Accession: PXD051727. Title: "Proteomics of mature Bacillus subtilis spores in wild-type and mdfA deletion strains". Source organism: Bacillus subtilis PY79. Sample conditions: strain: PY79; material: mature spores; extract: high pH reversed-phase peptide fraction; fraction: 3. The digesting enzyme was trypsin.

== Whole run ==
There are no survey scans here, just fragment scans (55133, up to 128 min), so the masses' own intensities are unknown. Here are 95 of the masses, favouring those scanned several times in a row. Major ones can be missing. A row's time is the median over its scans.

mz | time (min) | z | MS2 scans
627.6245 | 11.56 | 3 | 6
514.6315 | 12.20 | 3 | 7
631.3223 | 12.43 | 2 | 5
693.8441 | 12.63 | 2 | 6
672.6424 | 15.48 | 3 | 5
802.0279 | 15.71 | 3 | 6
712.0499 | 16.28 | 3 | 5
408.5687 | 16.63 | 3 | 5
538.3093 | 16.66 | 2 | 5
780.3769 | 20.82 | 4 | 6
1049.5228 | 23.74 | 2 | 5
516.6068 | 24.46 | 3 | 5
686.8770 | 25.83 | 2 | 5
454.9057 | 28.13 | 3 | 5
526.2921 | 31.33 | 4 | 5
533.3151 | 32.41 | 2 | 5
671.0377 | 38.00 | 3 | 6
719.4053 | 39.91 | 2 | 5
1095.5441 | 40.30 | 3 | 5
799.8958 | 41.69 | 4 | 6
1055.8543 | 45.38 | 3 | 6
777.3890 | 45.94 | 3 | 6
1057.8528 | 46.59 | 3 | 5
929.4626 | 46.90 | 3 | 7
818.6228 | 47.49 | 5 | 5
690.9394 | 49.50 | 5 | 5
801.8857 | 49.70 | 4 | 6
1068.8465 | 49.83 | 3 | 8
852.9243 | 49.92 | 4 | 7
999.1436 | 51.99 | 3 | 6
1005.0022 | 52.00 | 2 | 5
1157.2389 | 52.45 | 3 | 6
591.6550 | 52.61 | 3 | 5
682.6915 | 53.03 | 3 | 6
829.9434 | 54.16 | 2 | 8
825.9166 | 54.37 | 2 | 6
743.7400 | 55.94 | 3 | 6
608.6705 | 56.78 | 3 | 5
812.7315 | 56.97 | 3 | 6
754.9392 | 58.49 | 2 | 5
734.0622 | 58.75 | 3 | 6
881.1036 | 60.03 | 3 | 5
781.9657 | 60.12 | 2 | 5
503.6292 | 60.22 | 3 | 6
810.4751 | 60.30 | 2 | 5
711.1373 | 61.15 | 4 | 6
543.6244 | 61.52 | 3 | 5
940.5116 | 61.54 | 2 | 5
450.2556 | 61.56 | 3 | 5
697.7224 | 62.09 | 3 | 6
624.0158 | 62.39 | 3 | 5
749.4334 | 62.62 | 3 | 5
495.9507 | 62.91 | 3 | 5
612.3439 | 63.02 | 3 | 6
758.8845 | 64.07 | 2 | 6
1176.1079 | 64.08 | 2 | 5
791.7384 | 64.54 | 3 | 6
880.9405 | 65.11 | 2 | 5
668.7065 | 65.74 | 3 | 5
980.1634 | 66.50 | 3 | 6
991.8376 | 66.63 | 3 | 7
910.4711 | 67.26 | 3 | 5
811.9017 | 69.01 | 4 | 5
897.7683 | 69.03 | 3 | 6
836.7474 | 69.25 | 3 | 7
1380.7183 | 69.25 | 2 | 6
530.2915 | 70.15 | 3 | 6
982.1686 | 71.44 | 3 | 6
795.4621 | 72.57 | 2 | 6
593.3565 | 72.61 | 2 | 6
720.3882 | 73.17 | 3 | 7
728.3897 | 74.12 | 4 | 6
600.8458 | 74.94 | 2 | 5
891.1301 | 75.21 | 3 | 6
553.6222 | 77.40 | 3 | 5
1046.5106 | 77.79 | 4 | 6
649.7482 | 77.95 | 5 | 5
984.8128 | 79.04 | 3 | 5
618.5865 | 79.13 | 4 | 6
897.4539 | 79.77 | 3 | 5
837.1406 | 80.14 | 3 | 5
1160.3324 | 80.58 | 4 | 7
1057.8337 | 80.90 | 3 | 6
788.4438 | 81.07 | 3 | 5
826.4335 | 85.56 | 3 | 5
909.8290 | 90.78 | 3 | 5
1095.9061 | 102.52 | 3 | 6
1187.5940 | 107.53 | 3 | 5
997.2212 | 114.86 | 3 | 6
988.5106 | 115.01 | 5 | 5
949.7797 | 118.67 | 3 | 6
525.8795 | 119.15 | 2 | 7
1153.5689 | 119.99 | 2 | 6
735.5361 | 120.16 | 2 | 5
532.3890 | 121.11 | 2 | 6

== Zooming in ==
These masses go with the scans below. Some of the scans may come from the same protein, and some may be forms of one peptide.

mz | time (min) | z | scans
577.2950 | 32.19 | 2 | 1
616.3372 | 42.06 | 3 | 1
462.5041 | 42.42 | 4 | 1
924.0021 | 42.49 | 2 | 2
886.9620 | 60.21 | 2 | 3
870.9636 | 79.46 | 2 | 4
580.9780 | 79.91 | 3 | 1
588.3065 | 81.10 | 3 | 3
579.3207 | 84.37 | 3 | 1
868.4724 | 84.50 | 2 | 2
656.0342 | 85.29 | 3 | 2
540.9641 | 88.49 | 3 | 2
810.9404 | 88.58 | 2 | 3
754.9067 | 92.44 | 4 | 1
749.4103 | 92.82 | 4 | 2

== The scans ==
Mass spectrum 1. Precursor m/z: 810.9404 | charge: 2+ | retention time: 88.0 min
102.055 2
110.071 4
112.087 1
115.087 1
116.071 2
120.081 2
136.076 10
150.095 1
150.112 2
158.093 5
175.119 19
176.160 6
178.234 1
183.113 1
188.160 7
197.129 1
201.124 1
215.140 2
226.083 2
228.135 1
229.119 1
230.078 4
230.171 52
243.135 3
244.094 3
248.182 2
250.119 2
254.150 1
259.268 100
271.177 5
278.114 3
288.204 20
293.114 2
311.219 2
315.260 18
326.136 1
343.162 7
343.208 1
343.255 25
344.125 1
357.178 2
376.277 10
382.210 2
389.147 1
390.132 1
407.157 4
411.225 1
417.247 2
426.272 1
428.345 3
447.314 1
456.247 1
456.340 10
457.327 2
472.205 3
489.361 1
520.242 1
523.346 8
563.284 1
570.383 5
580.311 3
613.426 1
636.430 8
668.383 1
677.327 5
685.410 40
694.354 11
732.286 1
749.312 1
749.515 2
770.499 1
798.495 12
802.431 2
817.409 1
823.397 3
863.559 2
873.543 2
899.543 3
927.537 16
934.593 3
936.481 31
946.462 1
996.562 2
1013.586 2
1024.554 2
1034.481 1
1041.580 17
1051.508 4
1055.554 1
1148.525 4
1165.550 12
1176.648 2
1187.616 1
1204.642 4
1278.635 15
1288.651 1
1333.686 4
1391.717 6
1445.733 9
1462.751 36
Best match: (tmt)-LINDLENYELR (prob. 0.99)
From: Probable NADH-dependent butanol dehydrogenase 1 (yugJ, O05239)
Assignments: 102.055 = immonium E; 112.087 = immonium R-NH3; 136.076 = immonium Y; 158.093 = y1-NH3; 175.119 = y1; 201.124 = int. DL-CO; 215.140 = int. LE-CO; 226.083 = int. EN-H2O; 228.135 = int. IN; 229.119 = int. DL; 230.078 = int. ND; 230.171 = cleaved tag; 243.135 = int. LE; 244.094 = int. EN; 250.119 = int. NY-CO; 271.177 = y2-NH3; 278.114 = int. NY; 288.204 = y2; 293.114 = int. YE; 315.260 = a1; 343.162 = int. IND; 343.255 = b1; 357.178 = int. LEN; 389.147 = int. ENY-H2O; 407.157 = int. ENY; 417.247 = y3; 428.345 = a2; 456.247 = int. INDL; 456.340 = b2; 472.205 = int. NDLE; 520.242 = int. LENY; 563.284 = y4-NH3; 570.383 = b3; 580.311 = y4; 668.383 = b4-NH3; 677.327 = y5-NH3; 685.410 = b4; 694.354 = y5; 770.499 = a5; 798.495 = b5; 802.431 = p-NH3 2+; 823.397 = y6; 899.543 = a6; 927.537 = b6; 936.481 = y7; 1013.586 = a7; 1024.554 = b7-NH3; 1034.481 = y8-NH3; 1041.580 = b7; 1051.508 = y8; 1148.525 = y9-NH3; 1165.550 = y9; 1176.648 = a8; 1187.616 = b8-NH3; 1204.642 = b8; 1278.635 = y10; 1333.686 = b9

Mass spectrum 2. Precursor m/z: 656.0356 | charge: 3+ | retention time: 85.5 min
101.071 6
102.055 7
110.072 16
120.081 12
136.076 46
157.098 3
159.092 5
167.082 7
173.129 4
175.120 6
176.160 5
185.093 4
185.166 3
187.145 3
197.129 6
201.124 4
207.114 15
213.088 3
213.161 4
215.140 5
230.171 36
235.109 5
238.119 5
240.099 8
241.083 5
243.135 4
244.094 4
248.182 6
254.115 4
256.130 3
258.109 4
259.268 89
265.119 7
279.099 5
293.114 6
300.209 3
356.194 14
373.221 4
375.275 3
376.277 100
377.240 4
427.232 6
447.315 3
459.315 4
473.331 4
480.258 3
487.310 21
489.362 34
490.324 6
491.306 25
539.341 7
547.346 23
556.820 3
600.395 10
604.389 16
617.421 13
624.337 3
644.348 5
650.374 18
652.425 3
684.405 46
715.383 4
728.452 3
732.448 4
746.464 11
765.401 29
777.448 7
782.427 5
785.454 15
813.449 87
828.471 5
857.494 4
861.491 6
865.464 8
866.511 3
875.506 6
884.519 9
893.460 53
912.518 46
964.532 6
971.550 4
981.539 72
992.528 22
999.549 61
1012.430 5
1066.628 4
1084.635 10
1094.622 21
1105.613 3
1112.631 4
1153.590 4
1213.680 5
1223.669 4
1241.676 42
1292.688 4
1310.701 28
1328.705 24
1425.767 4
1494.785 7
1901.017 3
Best match: (tmt)-SGLYDQVIEQLN(deam)K(tmt) (prob. 0.99)
From: Probable NADH-dependent butanol dehydrogenase 1 (yugJ, O05239)
Assignments: 101.071 = immonium Q; 102.055 = immonium E; 136.076 = immonium Y; 230.171 = cleaved tag; 376.277 = y1; 459.315 = a3; 487.310 = b3; 491.306 = y2; 604.389 = y3; 650.374 = b4; 732.448 = y4; 765.401 = b5; 861.491 = y5; 865.464 = a6; 893.460 = b6; 964.532 = a7; 992.528 = b7; 1105.613 = b8

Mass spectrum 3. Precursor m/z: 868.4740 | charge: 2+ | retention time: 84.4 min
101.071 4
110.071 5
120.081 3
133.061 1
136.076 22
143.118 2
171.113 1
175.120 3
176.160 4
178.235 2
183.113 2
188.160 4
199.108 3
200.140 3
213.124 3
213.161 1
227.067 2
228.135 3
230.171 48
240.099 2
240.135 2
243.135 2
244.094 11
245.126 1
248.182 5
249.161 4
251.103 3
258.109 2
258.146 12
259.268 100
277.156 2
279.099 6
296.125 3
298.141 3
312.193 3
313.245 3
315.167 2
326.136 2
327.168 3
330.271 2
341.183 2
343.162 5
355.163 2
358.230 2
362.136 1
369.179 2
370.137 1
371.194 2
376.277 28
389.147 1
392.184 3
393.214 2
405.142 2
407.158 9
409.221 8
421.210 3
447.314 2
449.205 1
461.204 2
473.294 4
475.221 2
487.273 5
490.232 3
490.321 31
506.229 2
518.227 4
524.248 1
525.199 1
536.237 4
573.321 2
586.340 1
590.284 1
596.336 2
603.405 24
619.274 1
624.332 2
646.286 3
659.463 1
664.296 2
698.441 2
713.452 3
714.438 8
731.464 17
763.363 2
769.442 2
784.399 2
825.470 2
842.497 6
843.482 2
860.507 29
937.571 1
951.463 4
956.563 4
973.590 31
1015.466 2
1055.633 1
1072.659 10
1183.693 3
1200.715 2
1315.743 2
Best match: SGLYDQVIEQLNK(tmt) (prob. 0.99)
From: Probable NADH-dependent butanol dehydrogenase 1 (yugJ, O05239)
Assignments: 101.071 = immonium Q; 136.076 = immonium Y; 143.118 = int. GL-CO; 171.113 = int. GL; 200.140 = int. QV-CO; 213.161 = int. VI; 228.135 = int. QV; 230.171 = cleaved tag; 240.099 = int. EQ-H2O; 240.135 = b3-H2O; 243.135 = int. IE; 244.094 = int. DQ; 249.161 = int. LY-CO; 251.103 = int. YD-CO; 258.109 = int. EQ; 258.146 = b3; 277.156 = int. LY; 279.099 = int. YD; 343.162 = int. DQV; 371.194 = int. IEQ; 376.277 = y1; 392.184 = int. LYD; 393.214 = a4; 407.158 = int. YDQ; 421.210 = b4; 449.205 = int. GLYD; 473.294 = y2-NH3; 490.321 = y2; 506.229 = int. YDQV; 518.227 = b5-H2O; 536.237 = b5; 603.405 = y3; 646.286 = b6-H2O; 664.296 = b6; 713.452 = y4-H2O; 714.438 = y4-NH3; 731.464 = y4; 763.363 = b7; 842.497 = y5-H2O; 843.482 = y5-NH3; 860.507 = y5; 956.563 = y6-NH3; 973.590 = y6; 1055.633 = y7-NH3; 1072.659 = y7; 1183.693 = y8-NH3; 1200.715 = y8; 1315.743 = y9

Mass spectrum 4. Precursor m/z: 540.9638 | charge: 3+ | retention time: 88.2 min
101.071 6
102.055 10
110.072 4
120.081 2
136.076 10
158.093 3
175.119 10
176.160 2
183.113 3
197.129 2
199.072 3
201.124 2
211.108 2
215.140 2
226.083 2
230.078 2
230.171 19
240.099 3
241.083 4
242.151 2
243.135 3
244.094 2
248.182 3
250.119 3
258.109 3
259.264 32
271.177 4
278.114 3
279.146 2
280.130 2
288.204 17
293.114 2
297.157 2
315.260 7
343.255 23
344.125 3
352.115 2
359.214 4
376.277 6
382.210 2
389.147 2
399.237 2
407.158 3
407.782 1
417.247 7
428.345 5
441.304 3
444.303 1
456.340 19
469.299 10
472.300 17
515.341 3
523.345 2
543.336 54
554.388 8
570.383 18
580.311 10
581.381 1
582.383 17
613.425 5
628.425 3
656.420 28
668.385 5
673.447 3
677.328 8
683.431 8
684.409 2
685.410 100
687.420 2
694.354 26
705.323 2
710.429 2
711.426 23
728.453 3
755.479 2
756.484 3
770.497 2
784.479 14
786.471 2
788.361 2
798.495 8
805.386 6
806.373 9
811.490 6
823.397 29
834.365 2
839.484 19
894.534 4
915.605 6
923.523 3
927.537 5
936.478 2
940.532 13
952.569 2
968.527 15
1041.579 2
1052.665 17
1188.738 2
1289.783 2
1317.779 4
The same neutral mass as scan 1, in a different charge state and at about the same time. The peaks in common include that scan's b7, y1, y2, y3, y4, y5, y6 and y7.
Best match: (tmt)-LINDLENYELR (prob. 0.99)
From: Probable NADH-dependent butanol dehydrogenase 1 (yugJ, O05239)
Assignments: 102.055 = immonium E; 136.076 = immonium Y; 158.093 = y1-NH3; 175.119 = y1; 215.140 = int. LE-CO; 226.083 = int. EN-H2O; 230.078 = int. ND; 230.171 = cleaved tag; 243.135 = int. LE; 244.094 = int. EN; 250.119 = int. NY-CO; 271.177 = y2-NH3; 278.114 = int. NY; 288.204 = y2; 293.114 = int. YE; 315.260 = a1; 343.255 = b1; 389.147 = int. ENY-H2O; 399.237 = y3-H2O; 407.158 = int. ENY; 417.247 = y3; 428.345 = a2; 456.340 = b2; 570.383 = b3; 580.311 = y4; 668.385 = b4-NH3; 677.328 = y5-NH3; 685.410 = b4; 694.354 = y5; 770.497 = a5; 798.495 = b5; 805.386 = y6-H2O; 806.373 = y6-NH3; 823.397 = y6; 927.537 = b6; 936.478 = y7; 1041.579 = b7

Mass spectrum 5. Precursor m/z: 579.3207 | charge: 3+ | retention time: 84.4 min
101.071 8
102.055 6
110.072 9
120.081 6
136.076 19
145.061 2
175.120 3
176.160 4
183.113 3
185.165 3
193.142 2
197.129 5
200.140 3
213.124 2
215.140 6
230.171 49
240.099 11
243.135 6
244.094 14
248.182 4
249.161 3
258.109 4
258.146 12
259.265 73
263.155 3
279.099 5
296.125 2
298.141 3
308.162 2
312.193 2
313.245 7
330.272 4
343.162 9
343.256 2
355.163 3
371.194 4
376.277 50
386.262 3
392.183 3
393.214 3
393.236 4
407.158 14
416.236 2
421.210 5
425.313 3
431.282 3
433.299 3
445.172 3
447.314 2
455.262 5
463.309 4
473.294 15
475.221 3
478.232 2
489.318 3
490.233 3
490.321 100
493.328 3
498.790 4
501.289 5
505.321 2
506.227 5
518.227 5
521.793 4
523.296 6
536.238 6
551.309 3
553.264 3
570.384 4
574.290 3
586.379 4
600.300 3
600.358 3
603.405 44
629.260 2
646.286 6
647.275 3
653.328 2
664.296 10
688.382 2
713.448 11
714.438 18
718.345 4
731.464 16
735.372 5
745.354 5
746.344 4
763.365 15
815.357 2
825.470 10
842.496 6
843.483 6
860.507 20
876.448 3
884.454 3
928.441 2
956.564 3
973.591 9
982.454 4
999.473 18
Same neutral mass as scan 3, at another charge and at about the same time. Shared peaks include scan 3's b6, b7, y1, y2, y3, y4, y5 and y6.
Best match: SGLYDQVIEQLNK(tmt) (prob. 0.99)
From: Probable NADH-dependent butanol dehydrogenase 1 (yugJ, O05239)
Assignments: 101.071 = immonium Q; 102.055 = immonium E; 136.076 = immonium Y; 145.061 = b2; 215.140 = int. IE-CO; 230.171 = cleaved tag; 240.099 = int. EQ-H2O; 243.135 = int. IE; 244.094 = int. DQ; 258.109 = int. EQ; 258.146 = b3; 279.099 = int. YD; 343.162 = int. DQV; 371.194 = int. IEQ; 376.277 = y1; 392.183 = int. LYD; 393.214 = a4; 407.158 = int. YDQ; 421.210 = b4; 473.294 = y2-NH3; 490.321 = y2; 506.227 = int. YDQV; 518.227 = b5-H2O; 536.238 = b5; 586.379 = y3-NH3; 603.405 = y3; 646.286 = b6-H2O; 647.275 = b6-NH3; 664.296 = b6; 714.438 = y4-NH3; 731.464 = y4; 735.372 = a7; 745.354 = b7-H2O; 746.344 = b7-NH3; 763.365 = b7; 842.496 = y5-H2O; 843.483 = y5-NH3; 860.507 = y5; 876.448 = b8; 956.564 = y6-NH3; 973.591 = y6

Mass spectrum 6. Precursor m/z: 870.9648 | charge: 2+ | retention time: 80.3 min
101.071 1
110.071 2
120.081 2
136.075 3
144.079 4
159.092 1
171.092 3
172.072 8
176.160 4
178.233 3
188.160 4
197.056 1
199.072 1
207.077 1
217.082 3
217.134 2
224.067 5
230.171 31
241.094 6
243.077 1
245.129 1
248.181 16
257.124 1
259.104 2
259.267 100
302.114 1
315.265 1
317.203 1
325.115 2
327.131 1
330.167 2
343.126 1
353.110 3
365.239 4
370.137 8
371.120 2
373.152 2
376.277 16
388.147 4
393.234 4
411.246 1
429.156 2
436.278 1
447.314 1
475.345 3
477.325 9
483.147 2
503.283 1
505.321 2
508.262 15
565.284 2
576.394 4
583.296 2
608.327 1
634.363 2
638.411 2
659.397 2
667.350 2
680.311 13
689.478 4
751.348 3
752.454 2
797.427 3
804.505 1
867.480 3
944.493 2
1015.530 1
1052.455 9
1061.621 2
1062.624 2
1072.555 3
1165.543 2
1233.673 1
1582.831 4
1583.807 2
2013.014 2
Best match: (tmt)-YDGDAWDIVTK(tmt) (prob. 0.99)
From: Probable NADH-dependent butanol dehydrogenase 1 (yugJ, O05239)
Assignments: 136.075 = immonium Y; 159.092 = immonium W; 230.171 = cleaved tag; 365.239 = a1; 373.152 = int. DAW; 376.277 = y1; 393.234 = b1; 477.325 = y2; 508.262 = b2; 565.284 = b3; 576.394 = y3; 680.311 = b4; 689.478 = y4; 751.348 = b5; 804.505 = y5; 1052.455 = b7; 1061.621 = y7; 1062.624 = y7 isotope; 1165.543 = b8; 1233.673 = y9

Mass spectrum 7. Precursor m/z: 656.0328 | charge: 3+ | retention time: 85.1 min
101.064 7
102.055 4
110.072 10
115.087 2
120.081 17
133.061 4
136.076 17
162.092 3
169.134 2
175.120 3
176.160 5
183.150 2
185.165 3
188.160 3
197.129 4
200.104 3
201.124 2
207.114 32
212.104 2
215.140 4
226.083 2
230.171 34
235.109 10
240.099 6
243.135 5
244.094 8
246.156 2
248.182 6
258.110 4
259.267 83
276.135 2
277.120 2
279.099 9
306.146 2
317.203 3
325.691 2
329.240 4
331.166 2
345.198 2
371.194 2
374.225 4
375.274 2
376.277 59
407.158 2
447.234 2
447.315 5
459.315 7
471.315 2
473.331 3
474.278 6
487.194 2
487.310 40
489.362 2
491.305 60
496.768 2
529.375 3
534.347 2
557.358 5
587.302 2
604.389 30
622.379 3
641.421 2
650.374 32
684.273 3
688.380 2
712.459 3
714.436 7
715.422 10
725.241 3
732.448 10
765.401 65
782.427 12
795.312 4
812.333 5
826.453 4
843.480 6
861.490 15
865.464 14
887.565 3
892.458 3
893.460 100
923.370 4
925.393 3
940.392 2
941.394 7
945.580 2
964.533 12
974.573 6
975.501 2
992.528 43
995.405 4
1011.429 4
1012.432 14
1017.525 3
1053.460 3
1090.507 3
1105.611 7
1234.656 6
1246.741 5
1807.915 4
The same precursor as scan 2 and at about the same time. Recurring here: that scan's b6, b7, b8, y1, y2, y3, y4 and y5.
Best match: (tmt)-SGLYDQVIEQLN(deam)K(tmt) (prob. 0.99)
From: Probable NADH-dependent butanol dehydrogenase 1 (yugJ, O05239)
Assignments: 102.055 = immonium E; 136.076 = immonium Y; 215.140 = int. IE-CO; 230.171 = cleaved tag; 240.099 = int. EQ-H2O; 243.135 = int. IE; 244.094 = int. DQ; 246.156 = y2 2+; 258.110 = int. EQ; 279.099 = int. YD; 317.203 = b1; 371.194 = int. IEQ; 374.225 = b2; 376.277 = y1; 407.158 = int. YDQ; 459.315 = a3; 474.278 = y2-NH3; 487.310 = b3; 491.305 = y2; 604.389 = y3; 622.379 = a4; 650.374 = b4; 714.436 = y4-H2O; 715.422 = y4-NH3; 732.448 = y4; 765.401 = b5; 843.480 = y5-H2O; 861.490 = y5; 865.464 = a6; 893.460 = b6; 964.533 = a7; 974.573 = y6; 975.501 = b7-NH3; 992.528 = b7; 1105.611 = b8; 1234.656 = b9

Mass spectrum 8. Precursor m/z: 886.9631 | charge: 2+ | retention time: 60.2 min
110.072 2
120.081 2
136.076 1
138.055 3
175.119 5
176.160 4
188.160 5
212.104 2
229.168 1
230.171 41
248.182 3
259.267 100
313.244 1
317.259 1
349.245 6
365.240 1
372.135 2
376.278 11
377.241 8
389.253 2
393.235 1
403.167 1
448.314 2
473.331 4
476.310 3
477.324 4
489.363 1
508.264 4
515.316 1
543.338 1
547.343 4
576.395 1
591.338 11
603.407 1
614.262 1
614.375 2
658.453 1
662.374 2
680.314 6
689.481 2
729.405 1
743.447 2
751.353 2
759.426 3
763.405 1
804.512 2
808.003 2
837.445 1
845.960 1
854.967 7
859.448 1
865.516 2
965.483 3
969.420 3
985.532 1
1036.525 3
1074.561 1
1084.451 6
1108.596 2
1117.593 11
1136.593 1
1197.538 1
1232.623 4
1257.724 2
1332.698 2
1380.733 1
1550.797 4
Best match: (tmt)-YDGDAW(diox)DIVTK(tmt) (prob. 0.40)
From: Probable NADH-dependent butanol dehydrogenase 1 (yugJ, O05239), if the peptide is right
Assignments: 136.076 = immonium Y; 230.171 = cleaved tag; 365.240 = a1; 376.278 = y1; 393.235 = b1; 477.324 = y2; 508.264 = b2; 576.395 = y3; 680.314 = b4; 689.481 = y4; 751.353 = b5; 804.512 = y5; 969.420 = b6; 1084.451 = b7; 1197.538 = b8

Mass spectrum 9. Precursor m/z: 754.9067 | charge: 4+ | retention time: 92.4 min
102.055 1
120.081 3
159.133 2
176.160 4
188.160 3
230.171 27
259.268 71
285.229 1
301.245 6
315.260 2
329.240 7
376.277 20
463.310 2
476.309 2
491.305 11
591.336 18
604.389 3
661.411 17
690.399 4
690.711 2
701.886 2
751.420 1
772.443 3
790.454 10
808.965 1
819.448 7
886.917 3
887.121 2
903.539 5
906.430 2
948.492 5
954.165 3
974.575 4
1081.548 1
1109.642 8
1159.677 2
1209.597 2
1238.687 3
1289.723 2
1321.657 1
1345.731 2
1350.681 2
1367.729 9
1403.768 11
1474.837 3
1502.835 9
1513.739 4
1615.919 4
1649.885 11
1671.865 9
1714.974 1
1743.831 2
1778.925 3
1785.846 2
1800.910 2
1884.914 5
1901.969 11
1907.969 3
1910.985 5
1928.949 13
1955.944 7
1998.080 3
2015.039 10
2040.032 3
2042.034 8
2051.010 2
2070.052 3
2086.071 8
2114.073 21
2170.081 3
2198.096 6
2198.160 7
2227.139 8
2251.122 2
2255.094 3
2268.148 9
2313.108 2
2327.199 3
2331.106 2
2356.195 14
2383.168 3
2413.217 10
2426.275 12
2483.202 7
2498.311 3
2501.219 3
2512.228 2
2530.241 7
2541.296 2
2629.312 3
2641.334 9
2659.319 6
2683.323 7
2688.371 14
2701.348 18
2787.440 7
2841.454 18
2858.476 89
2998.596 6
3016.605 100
Best match: no confident match

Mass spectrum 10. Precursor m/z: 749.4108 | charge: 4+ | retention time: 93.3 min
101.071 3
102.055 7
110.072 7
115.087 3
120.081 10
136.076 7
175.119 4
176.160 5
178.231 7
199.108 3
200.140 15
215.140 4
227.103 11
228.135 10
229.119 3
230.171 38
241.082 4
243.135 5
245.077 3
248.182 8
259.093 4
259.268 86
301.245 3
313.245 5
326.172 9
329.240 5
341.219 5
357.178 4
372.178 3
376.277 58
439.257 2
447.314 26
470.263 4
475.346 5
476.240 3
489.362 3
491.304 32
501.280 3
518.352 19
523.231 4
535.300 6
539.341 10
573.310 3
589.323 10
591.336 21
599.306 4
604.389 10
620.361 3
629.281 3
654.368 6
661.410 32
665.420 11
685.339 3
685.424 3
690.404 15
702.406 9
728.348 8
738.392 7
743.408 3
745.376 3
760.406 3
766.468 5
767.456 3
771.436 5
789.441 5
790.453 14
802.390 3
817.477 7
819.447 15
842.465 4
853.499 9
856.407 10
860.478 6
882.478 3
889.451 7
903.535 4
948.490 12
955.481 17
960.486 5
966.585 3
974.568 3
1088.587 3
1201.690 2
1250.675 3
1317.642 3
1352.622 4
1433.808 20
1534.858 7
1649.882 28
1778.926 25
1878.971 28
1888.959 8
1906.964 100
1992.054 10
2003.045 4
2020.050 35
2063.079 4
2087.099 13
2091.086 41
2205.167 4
Best match: (tmt)-VFDVEEAGK(tmt)TDEEIALEGIDK(tmt) (prob. 0.99)
From: Probable NADH-dependent butanol dehydrogenase 1 (yugJ, O05239)
Assignments: 102.055 = immonium E; 120.081 = immonium F; 230.171 = cleaved tag; 301.245 = a1; 329.240 = b1; 372.178 = int. EEI; 376.277 = y1; 491.304 = y2; 591.336 = b3; 604.389 = y3; 661.410 = y4; 690.404 = b4; 790.453 = y5; 819.447 = b5; 903.535 = y6; 948.490 = b6; 974.568 = y7; 1088.587 = y16 2+; 1433.808 = b9; 1534.858 = b10; 1649.882 = b11; 1778.926 = b12; 2003.045 = b14-H2O; 2205.167 = b16

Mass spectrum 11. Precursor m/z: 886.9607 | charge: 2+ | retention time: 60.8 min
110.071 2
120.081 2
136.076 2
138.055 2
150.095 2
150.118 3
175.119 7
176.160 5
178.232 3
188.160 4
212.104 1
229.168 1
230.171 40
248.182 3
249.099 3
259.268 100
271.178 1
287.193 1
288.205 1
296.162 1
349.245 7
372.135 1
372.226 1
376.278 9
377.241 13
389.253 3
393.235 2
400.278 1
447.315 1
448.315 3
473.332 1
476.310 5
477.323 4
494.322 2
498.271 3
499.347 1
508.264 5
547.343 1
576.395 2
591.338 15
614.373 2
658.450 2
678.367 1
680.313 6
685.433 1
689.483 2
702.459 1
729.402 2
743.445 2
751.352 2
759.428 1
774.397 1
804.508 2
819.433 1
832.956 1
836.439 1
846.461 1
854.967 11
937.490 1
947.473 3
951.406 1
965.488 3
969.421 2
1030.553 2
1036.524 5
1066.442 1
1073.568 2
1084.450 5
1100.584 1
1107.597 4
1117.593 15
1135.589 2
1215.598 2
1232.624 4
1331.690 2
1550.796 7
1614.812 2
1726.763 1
Best match: (tmt)-YDGDAW(diox)DIVTK(tmt) (prob. 0.40)
From: Probable NADH-dependent butanol dehydrogenase 1 (yugJ, O05239), if the peptide is right
Assignments: 136.076 = immonium Y; 230.171 = cleaved tag; 376.278 = y1; 393.235 = b1; 477.323 = y2; 508.264 = b2; 576.395 = y3; 680.313 = b4; 689.483 = y4; 751.352 = b5; 804.508 = y5; 951.406 = b6-H2O; 969.421 = b6; 1066.442 = b7-H2O; 1084.450 = b7

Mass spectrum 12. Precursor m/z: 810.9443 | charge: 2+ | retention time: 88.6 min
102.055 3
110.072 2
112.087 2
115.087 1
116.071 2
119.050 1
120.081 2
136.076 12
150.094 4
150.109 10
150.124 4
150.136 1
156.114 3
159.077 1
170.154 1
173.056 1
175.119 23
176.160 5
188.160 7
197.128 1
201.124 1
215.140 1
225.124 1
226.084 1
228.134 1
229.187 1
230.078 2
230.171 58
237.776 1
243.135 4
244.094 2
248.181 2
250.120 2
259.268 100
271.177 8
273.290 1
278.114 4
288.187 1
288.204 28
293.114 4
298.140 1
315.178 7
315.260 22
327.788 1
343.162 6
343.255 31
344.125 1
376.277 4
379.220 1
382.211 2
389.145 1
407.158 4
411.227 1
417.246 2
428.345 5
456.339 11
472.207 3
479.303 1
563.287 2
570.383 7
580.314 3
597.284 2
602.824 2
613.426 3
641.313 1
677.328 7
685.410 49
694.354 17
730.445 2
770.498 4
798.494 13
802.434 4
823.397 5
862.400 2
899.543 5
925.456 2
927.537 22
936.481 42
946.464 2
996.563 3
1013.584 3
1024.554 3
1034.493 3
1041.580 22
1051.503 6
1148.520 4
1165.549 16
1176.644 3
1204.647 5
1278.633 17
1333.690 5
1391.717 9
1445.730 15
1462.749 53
Same neutral mass as scan 4, at another charge and at about the same time. Recurring here: that scan's b7, y1, y2, y3, y4, y5, y6 and y7.
Best match: (tmt)-LINDLENYELR (prob. 0.99)
From: Probable NADH-dependent butanol dehydrogenase 1 (yugJ, O05239)
Assignments: 102.055 = immonium E; 112.087 = immonium R-NH3; 136.076 = immonium Y; 175.119 = y1; 215.140 = int. LE-CO; 225.124 = int. LE-H2O; 226.084 = int. EN-H2O; 228.134 = int. IN; 230.078 = int. ND; 230.171 = cleaved tag; 243.135 = int. LE; 244.094 = int. EN; 250.120 = int. NY-CO; 271.177 = y2-NH3; 278.114 = int. NY; 288.204 = y2; 293.114 = int. YE; 315.260 = a1; 343.162 = int. IND; 343.255 = b1; 389.145 = int. ENY-H2O; 407.158 = int. ENY; 417.246 = y3; 428.345 = a2; 456.339 = b2; 472.207 = int. NDLE; 563.287 = y4-NH3; 570.383 = b3; 580.314 = y4; 677.328 = y5-NH3; 685.410 = b4; 694.354 = y5; 770.498 = a5; 798.494 = b5; 802.434 = p-NH3 2+; 823.397 = y6; 899.543 = a6; 927.537 = b6; 936.481 = y7; 1013.584 = a7; 1024.554 = b7-NH3; 1041.580 = b7; 1051.503 = y8; 1148.520 = y9-NH3; 1165.549 = y9; 1176.644 = a8; 1204.647 = b8; 1278.633 = y10; 1333.690 = b9

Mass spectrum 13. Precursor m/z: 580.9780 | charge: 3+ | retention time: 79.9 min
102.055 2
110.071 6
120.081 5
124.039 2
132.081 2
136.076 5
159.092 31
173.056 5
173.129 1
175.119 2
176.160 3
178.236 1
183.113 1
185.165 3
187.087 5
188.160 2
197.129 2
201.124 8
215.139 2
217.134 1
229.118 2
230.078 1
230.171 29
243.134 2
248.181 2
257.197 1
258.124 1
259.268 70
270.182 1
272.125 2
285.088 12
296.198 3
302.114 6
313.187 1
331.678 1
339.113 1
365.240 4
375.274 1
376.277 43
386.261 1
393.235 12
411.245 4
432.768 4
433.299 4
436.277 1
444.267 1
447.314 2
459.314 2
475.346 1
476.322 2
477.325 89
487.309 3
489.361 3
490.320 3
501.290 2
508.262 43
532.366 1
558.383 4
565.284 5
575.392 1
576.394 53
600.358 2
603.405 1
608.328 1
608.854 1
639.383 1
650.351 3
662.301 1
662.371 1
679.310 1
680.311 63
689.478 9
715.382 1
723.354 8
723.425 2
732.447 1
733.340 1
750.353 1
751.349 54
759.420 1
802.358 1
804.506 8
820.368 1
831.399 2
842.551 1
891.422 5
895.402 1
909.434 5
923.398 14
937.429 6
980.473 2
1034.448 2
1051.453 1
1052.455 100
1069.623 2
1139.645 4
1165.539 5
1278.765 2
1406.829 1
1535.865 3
The same neutral mass as scan 6, at another charge and at about the same time. Recurring here: that scan's b5, b7, b8, y1, y2, y3, y4 and y5.
Best match: (tmt)-YDGDAWDIVTK(tmt) (prob. 0.99)
From: Probable NADH-dependent butanol dehydrogenase 1 (yugJ, O05239)
Assignments: 136.076 = immonium Y; 159.092 = immonium W; 173.056 = int. DG; 173.129 = int. VT-CO; 183.113 = int. VT-H2O; 201.124 = int. VT; 229.118 = int. DI; 230.171 = cleaved tag; 258.124 = int. AW; 302.114 = int. WD; 365.240 = a1; 376.277 = y1; 393.235 = b1; 459.314 = y2-H2O; 477.325 = y2; 508.262 = b2; 558.383 = y3-H2O; 565.284 = b3; 576.394 = y3; 608.328 = y9-H2O 2+; 662.301 = b4-H2O; 680.311 = b4; 689.478 = y4; 723.354 = a5; 733.340 = b5-H2O; 751.349 = b5; 804.506 = y5; 909.434 = a6; 937.429 = b6; 1034.448 = b7-H2O; 1052.455 = b7; 1165.539 = b8

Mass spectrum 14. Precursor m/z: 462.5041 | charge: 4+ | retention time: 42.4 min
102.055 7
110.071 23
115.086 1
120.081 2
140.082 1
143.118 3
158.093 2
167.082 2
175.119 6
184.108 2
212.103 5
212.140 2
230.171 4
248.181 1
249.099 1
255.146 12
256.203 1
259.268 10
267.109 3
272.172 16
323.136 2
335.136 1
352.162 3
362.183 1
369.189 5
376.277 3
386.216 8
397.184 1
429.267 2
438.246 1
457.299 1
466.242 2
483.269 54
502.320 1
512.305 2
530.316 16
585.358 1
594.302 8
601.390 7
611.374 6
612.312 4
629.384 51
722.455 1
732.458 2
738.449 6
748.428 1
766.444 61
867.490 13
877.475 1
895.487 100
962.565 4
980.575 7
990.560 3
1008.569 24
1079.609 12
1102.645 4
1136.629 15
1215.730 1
Best match: (tmt)-AGATVHELAGVEPNPR (prob. 0.99)
From: Probable NADH-dependent butanol dehydrogenase 1 (yugJ, O05239)
Assignments: 102.055 = immonium E; 110.071 = immonium H; 158.093 = y1-NH3; 175.119 = y1; 184.108 = int. PN-CO; 212.103 = int. PN; 230.171 = cleaved tag; 249.099 = int. HE-H2O; 255.146 = y2-NH3; 267.109 = int. HE; 272.172 = y2; 369.189 = y3-NH3; 386.216 = y3; 429.267 = b3; 466.242 = y4-NH3; 483.269 = y4; 502.320 = a4; 512.305 = b4-H2O; 530.316 = b4; 594.302 = y5-H2O; 601.390 = a5; 611.374 = b5-H2O; 612.312 = y5; 629.384 = b5; 738.449 = a6; 748.428 = b6-H2O; 766.444 = b6; 867.490 = a7; 877.475 = b7-H2O; 895.487 = b7; 980.575 = a8; 990.560 = b8-H2O; 1008.569 = b8; 1079.609 = b9; 1136.629 = b10

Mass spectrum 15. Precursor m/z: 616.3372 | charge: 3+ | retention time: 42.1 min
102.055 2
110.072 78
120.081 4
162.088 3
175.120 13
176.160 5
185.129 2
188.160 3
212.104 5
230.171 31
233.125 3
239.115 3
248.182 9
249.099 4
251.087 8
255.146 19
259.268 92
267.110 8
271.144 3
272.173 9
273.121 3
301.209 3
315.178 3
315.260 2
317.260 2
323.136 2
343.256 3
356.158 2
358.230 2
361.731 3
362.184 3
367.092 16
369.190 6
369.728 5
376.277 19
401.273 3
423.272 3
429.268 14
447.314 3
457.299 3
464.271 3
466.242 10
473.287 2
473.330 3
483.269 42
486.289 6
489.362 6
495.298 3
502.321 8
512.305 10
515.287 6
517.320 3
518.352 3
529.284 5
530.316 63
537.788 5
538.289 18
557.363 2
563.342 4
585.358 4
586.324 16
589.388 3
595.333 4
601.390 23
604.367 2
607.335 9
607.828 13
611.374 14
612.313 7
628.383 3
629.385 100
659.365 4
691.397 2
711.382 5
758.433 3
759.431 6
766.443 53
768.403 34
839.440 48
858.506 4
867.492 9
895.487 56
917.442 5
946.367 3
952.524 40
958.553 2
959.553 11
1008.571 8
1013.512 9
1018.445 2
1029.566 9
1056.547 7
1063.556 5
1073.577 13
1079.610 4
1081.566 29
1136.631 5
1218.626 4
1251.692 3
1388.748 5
The same neutral mass as scan 14, at another charge and at about the same time. Shared peaks include that scan's b7, b8, b9, b10, y1, y2, y4 and y5.
Best match: (tmt)-AGATVHELAGVEPNPR (prob. 0.99)
From: Probable NADH-dependent butanol dehydrogenase 1 (yugJ, O05239)
Assignments: 102.055 = immonium E; 110.072 = immonium H; 175.120 = y1; 185.129 = int. LA; 212.104 = int. PN; 230.171 = cleaved tag; 239.115 = int. HE-CO; 249.099 = int. HE-H2O; 255.146 = y2-NH3; 267.110 = int. HE; 272.173 = y2; 301.209 = b1; 358.230 = b2; 369.190 = y3-NH3; 401.273 = a3; 429.268 = b3; 466.242 = y4-NH3; 483.269 = y4; 502.321 = a4; 512.305 = b4-H2O; 530.316 = b4; 601.390 = a5; 611.374 = b5-H2O; 612.313 = y5; 629.385 = b5; 711.382 = y6; 766.443 = b6; 768.403 = y7; 839.440 = y8; 867.492 = a7; 895.487 = b7; 952.524 = y9; 1008.571 = b8; 1063.556 = y10-H2O; 1079.610 = b9; 1081.566 = y10; 1136.631 = b10; 1218.626 = y11

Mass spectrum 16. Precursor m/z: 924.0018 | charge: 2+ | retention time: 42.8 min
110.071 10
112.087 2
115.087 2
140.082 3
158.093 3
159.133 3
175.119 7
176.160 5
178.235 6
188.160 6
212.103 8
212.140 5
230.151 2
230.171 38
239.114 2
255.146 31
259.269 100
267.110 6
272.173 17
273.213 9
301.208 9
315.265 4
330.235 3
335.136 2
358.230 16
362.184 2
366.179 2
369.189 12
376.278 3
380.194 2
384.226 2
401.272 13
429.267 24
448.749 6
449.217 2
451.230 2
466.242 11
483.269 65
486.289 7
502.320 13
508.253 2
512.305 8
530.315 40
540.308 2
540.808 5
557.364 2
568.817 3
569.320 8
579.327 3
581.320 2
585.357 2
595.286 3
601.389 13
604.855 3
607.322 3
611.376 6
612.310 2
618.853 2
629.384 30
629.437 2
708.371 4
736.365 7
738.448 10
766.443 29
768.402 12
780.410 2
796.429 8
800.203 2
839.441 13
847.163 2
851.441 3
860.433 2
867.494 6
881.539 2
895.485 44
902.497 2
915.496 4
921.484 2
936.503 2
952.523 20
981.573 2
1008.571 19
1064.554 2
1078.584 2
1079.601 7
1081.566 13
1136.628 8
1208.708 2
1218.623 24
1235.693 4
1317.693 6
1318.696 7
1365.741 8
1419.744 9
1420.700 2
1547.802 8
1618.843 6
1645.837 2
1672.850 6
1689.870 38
The same neutral mass as scan 15, in a different charge state. Shared peaks include that scan's y2, y4, y5, y7, y8, y9, y10 and y11.
Best match: (tmt)-AGATVHELAGVEPNPR (prob. 0.99)
From: Probable NADH-dependent butanol dehydrogenase 1 (yugJ, O05239)
Assignments: 110.071 = immonium H; 112.087 = immonium R-NH3; 158.093 = y1-NH3; 175.119 = y1; 212.103 = int. PN; 230.171 = cleaved tag; 239.114 = int. HE-CO; 255.146 = y2-NH3; 267.110 = int. HE; 272.173 = y2; 273.213 = a1; 301.208 = b1; 330.235 = a2; 358.230 = b2; 362.184 = int. HEL-H2O; 366.179 = int. VHE; 369.189 = y3-NH3; 380.194 = int. HEL; 401.272 = a3; 429.267 = b3; 451.230 = int. HELA; 466.242 = y4-NH3; 483.269 = y4; 502.320 = a4; 512.305 = b4-H2O; 530.315 = b4; 540.308 = b9 2+; 568.817 = b10 2+; 595.286 = y5-NH3; 601.389 = a5; 611.376 = b5-H2O; 612.310 = y5; 629.384 = b5; 738.448 = a6; 766.443 = b6; 768.402 = y7; 839.441 = y8; 867.494 = a7; 895.485 = b7; 915.496 = p-NH3 2+; 952.523 = y9; 1008.571 = b8; 1079.601 = b9; 1081.566 = y10; 1136.628 = b10; 1218.623 = y11; 1235.693 = b11; 1317.693 = y12; 1318.696 = y12 isotope

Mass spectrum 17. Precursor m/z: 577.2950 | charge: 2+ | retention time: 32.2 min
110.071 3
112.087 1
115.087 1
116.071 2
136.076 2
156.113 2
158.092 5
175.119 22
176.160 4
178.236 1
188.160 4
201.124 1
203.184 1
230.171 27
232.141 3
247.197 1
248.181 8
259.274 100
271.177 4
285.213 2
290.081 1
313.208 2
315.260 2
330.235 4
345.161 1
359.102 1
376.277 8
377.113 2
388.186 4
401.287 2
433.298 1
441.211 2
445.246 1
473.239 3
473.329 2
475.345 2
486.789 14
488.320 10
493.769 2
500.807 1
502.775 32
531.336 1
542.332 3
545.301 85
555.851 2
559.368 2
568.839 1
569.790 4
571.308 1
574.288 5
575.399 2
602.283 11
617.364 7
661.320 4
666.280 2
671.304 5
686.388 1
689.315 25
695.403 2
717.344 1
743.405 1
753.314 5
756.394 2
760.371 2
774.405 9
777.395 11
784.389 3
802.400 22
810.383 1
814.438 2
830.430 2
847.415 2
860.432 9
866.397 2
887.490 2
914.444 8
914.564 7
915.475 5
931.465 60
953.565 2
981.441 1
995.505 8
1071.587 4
Best match: (tmt)-M(ox)C(cam)ESLLR (prob. 0.90)
From: Probable NADH-dependent butanol dehydrogenase 1 (yugJ, O05239)
Assignments: 112.087 = immonium R-NH3; 158.092 = y1-NH3; 175.119 = y1; 230.171 = cleaved tag; 271.177 = y2-NH3; 401.287 = y3; 473.239 = b2-CH4SO; 488.320 = y4; 545.301 = p-CH4SO 2+; 602.283 = b3-CH4SO; 617.364 = y5; 666.280 = b3; 689.315 = b4-CH4SO; 753.314 = b4; 760.371 = y6-NH3; 777.395 = y6; 802.400 = b5-CH4SO; 866.397 = b5

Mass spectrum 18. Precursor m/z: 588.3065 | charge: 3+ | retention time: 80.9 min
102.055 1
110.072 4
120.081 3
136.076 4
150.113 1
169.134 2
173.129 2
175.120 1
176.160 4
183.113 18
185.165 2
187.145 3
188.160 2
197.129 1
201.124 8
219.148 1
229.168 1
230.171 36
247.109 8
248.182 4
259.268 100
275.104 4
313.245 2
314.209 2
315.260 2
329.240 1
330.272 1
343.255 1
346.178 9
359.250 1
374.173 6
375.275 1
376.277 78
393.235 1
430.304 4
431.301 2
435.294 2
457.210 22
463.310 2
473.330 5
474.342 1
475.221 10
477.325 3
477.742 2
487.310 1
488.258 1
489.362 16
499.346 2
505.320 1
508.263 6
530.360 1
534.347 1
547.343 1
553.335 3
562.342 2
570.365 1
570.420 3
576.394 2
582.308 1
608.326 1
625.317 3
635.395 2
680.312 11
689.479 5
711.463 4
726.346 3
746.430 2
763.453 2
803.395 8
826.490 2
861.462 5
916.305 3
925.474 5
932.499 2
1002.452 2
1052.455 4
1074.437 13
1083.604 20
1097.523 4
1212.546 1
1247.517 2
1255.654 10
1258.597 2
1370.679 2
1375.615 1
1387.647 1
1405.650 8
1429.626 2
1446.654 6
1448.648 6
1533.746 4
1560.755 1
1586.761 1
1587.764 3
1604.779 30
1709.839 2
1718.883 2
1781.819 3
Compared with scan 6, this peptide measures about 21.98 Da heavier. The peaks in common include scan 6's b1, b2, b4, y1, y2, y3 and y4. Shifted by that mass: that scan's b7 to 1074.437, y5 to 826.490, y7 to 1083.604, y9 to 1255.654.
Best match: (tmt)-YDGDAWDIVTK(tmt) and a sodium ion in place of a proton (+21.982 Da), position not fixed by the fragments (prob. 0.90)
From: Probable NADH-dependent butanol dehydrogenase 1 (yugJ, O05239)
Assignments: 136.076 = immonium Y; 230.171 = cleaved tag; 314.209 = int. IVT; 359.250 = y1-NH3; 376.277 = y1; 393.235 = b1; 477.325 = y2; 508.263 = b2; 576.394 = y3; 582.308 = p-H2O 3+; 680.312 = b4; 689.479 = y4; 826.490 = y5; 1074.437 = b7; 1083.604 = y7; 1255.654 = y9; 1370.679 = y10; 1387.647 = b10

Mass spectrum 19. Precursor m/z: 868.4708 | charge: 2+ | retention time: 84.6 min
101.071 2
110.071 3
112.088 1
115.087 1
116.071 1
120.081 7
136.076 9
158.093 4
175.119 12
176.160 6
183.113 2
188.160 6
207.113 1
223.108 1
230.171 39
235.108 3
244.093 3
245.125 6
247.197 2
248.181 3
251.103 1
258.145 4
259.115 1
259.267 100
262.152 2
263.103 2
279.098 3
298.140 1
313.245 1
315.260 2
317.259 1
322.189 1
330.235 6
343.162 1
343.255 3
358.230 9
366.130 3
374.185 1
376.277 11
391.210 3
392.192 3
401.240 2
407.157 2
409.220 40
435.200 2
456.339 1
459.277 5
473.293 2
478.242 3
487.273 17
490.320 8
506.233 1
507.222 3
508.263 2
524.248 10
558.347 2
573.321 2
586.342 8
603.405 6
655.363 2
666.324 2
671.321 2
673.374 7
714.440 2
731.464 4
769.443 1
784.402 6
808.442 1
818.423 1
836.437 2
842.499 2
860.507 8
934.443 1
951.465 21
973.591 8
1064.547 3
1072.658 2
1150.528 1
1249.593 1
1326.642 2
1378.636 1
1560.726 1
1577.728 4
The same precursor as scan 3 and at about the same time. The peaks in common include scan 3's b3, y1, y2, y3, y4, y5, y6 and y7.
Best match: SGLYDQVIEQLNK(tmt) (prob. 0.90)
From: Probable NADH-dependent butanol dehydrogenase 1 (yugJ, O05239)
Assignments: 101.071 = immonium Q; 136.076 = immonium Y; 230.171 = cleaved tag; 258.145 = b3; 376.277 = y1; 473.293 = y2-NH3; 490.320 = y2; 603.405 = y3; 714.440 = y4-NH3; 731.464 = y4; 842.499 = y5-H2O; 860.507 = y5; 973.591 = y6; 1072.658 = y7

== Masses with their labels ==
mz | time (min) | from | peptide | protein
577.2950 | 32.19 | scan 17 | (tmt)-M(ox)C(cam)ESLLR | yugJ
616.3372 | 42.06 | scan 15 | (tmt)-AGATVHELAGVEPNPR | yugJ
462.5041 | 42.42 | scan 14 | (tmt)-AGATVHELAGVEPNPR | yugJ
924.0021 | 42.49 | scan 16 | (tmt)-AGATVHELAGVEPNPR | yugJ
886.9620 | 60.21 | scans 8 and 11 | (tmt)-YDGDAW(diox)DIVTK(tmt) (only a guess) | yugJ, if the peptide is right
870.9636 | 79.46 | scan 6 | (tmt)-YDGDAWDIVTK(tmt) | yugJ
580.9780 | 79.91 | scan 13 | (tmt)-YDGDAWDIVTK(tmt) | yugJ
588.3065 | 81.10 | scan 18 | (tmt)-YDGDAWDIVTK(tmt) with a sodium ion in place of a proton (+21.982 Da); the site is not settled | yugJ
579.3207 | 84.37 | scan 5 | SGLYDQVIEQLNK(tmt) | yugJ
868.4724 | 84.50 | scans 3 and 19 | SGLYDQVIEQLNK(tmt) | yugJ
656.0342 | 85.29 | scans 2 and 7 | (tmt)-SGLYDQVIEQLN(deam)K(tmt) | yugJ
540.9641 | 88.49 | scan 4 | (tmt)-LINDLENYELR | yugJ
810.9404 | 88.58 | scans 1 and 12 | (tmt)-LINDLENYELR | yugJ
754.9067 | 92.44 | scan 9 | unlabelled | -
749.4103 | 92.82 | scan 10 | (tmt)-VFDVEEAGK(tmt)TDEEIALEGIDK(tmt) | yugJ

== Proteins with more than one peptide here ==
- Scans 1, 2, 3, 4, 5, 6, 7, 10, 12, 13, 14, 15, 16, 17, 18 and 19: 6 peptides of Probable NADH-dependent butanol dehydrogenase 1 (yugJ, O05239). These scans cover residues 45-73, 113-123, 216-222, 231-241 and 311-331 of its 387 residues. Scans 8 and 11 may belong here too.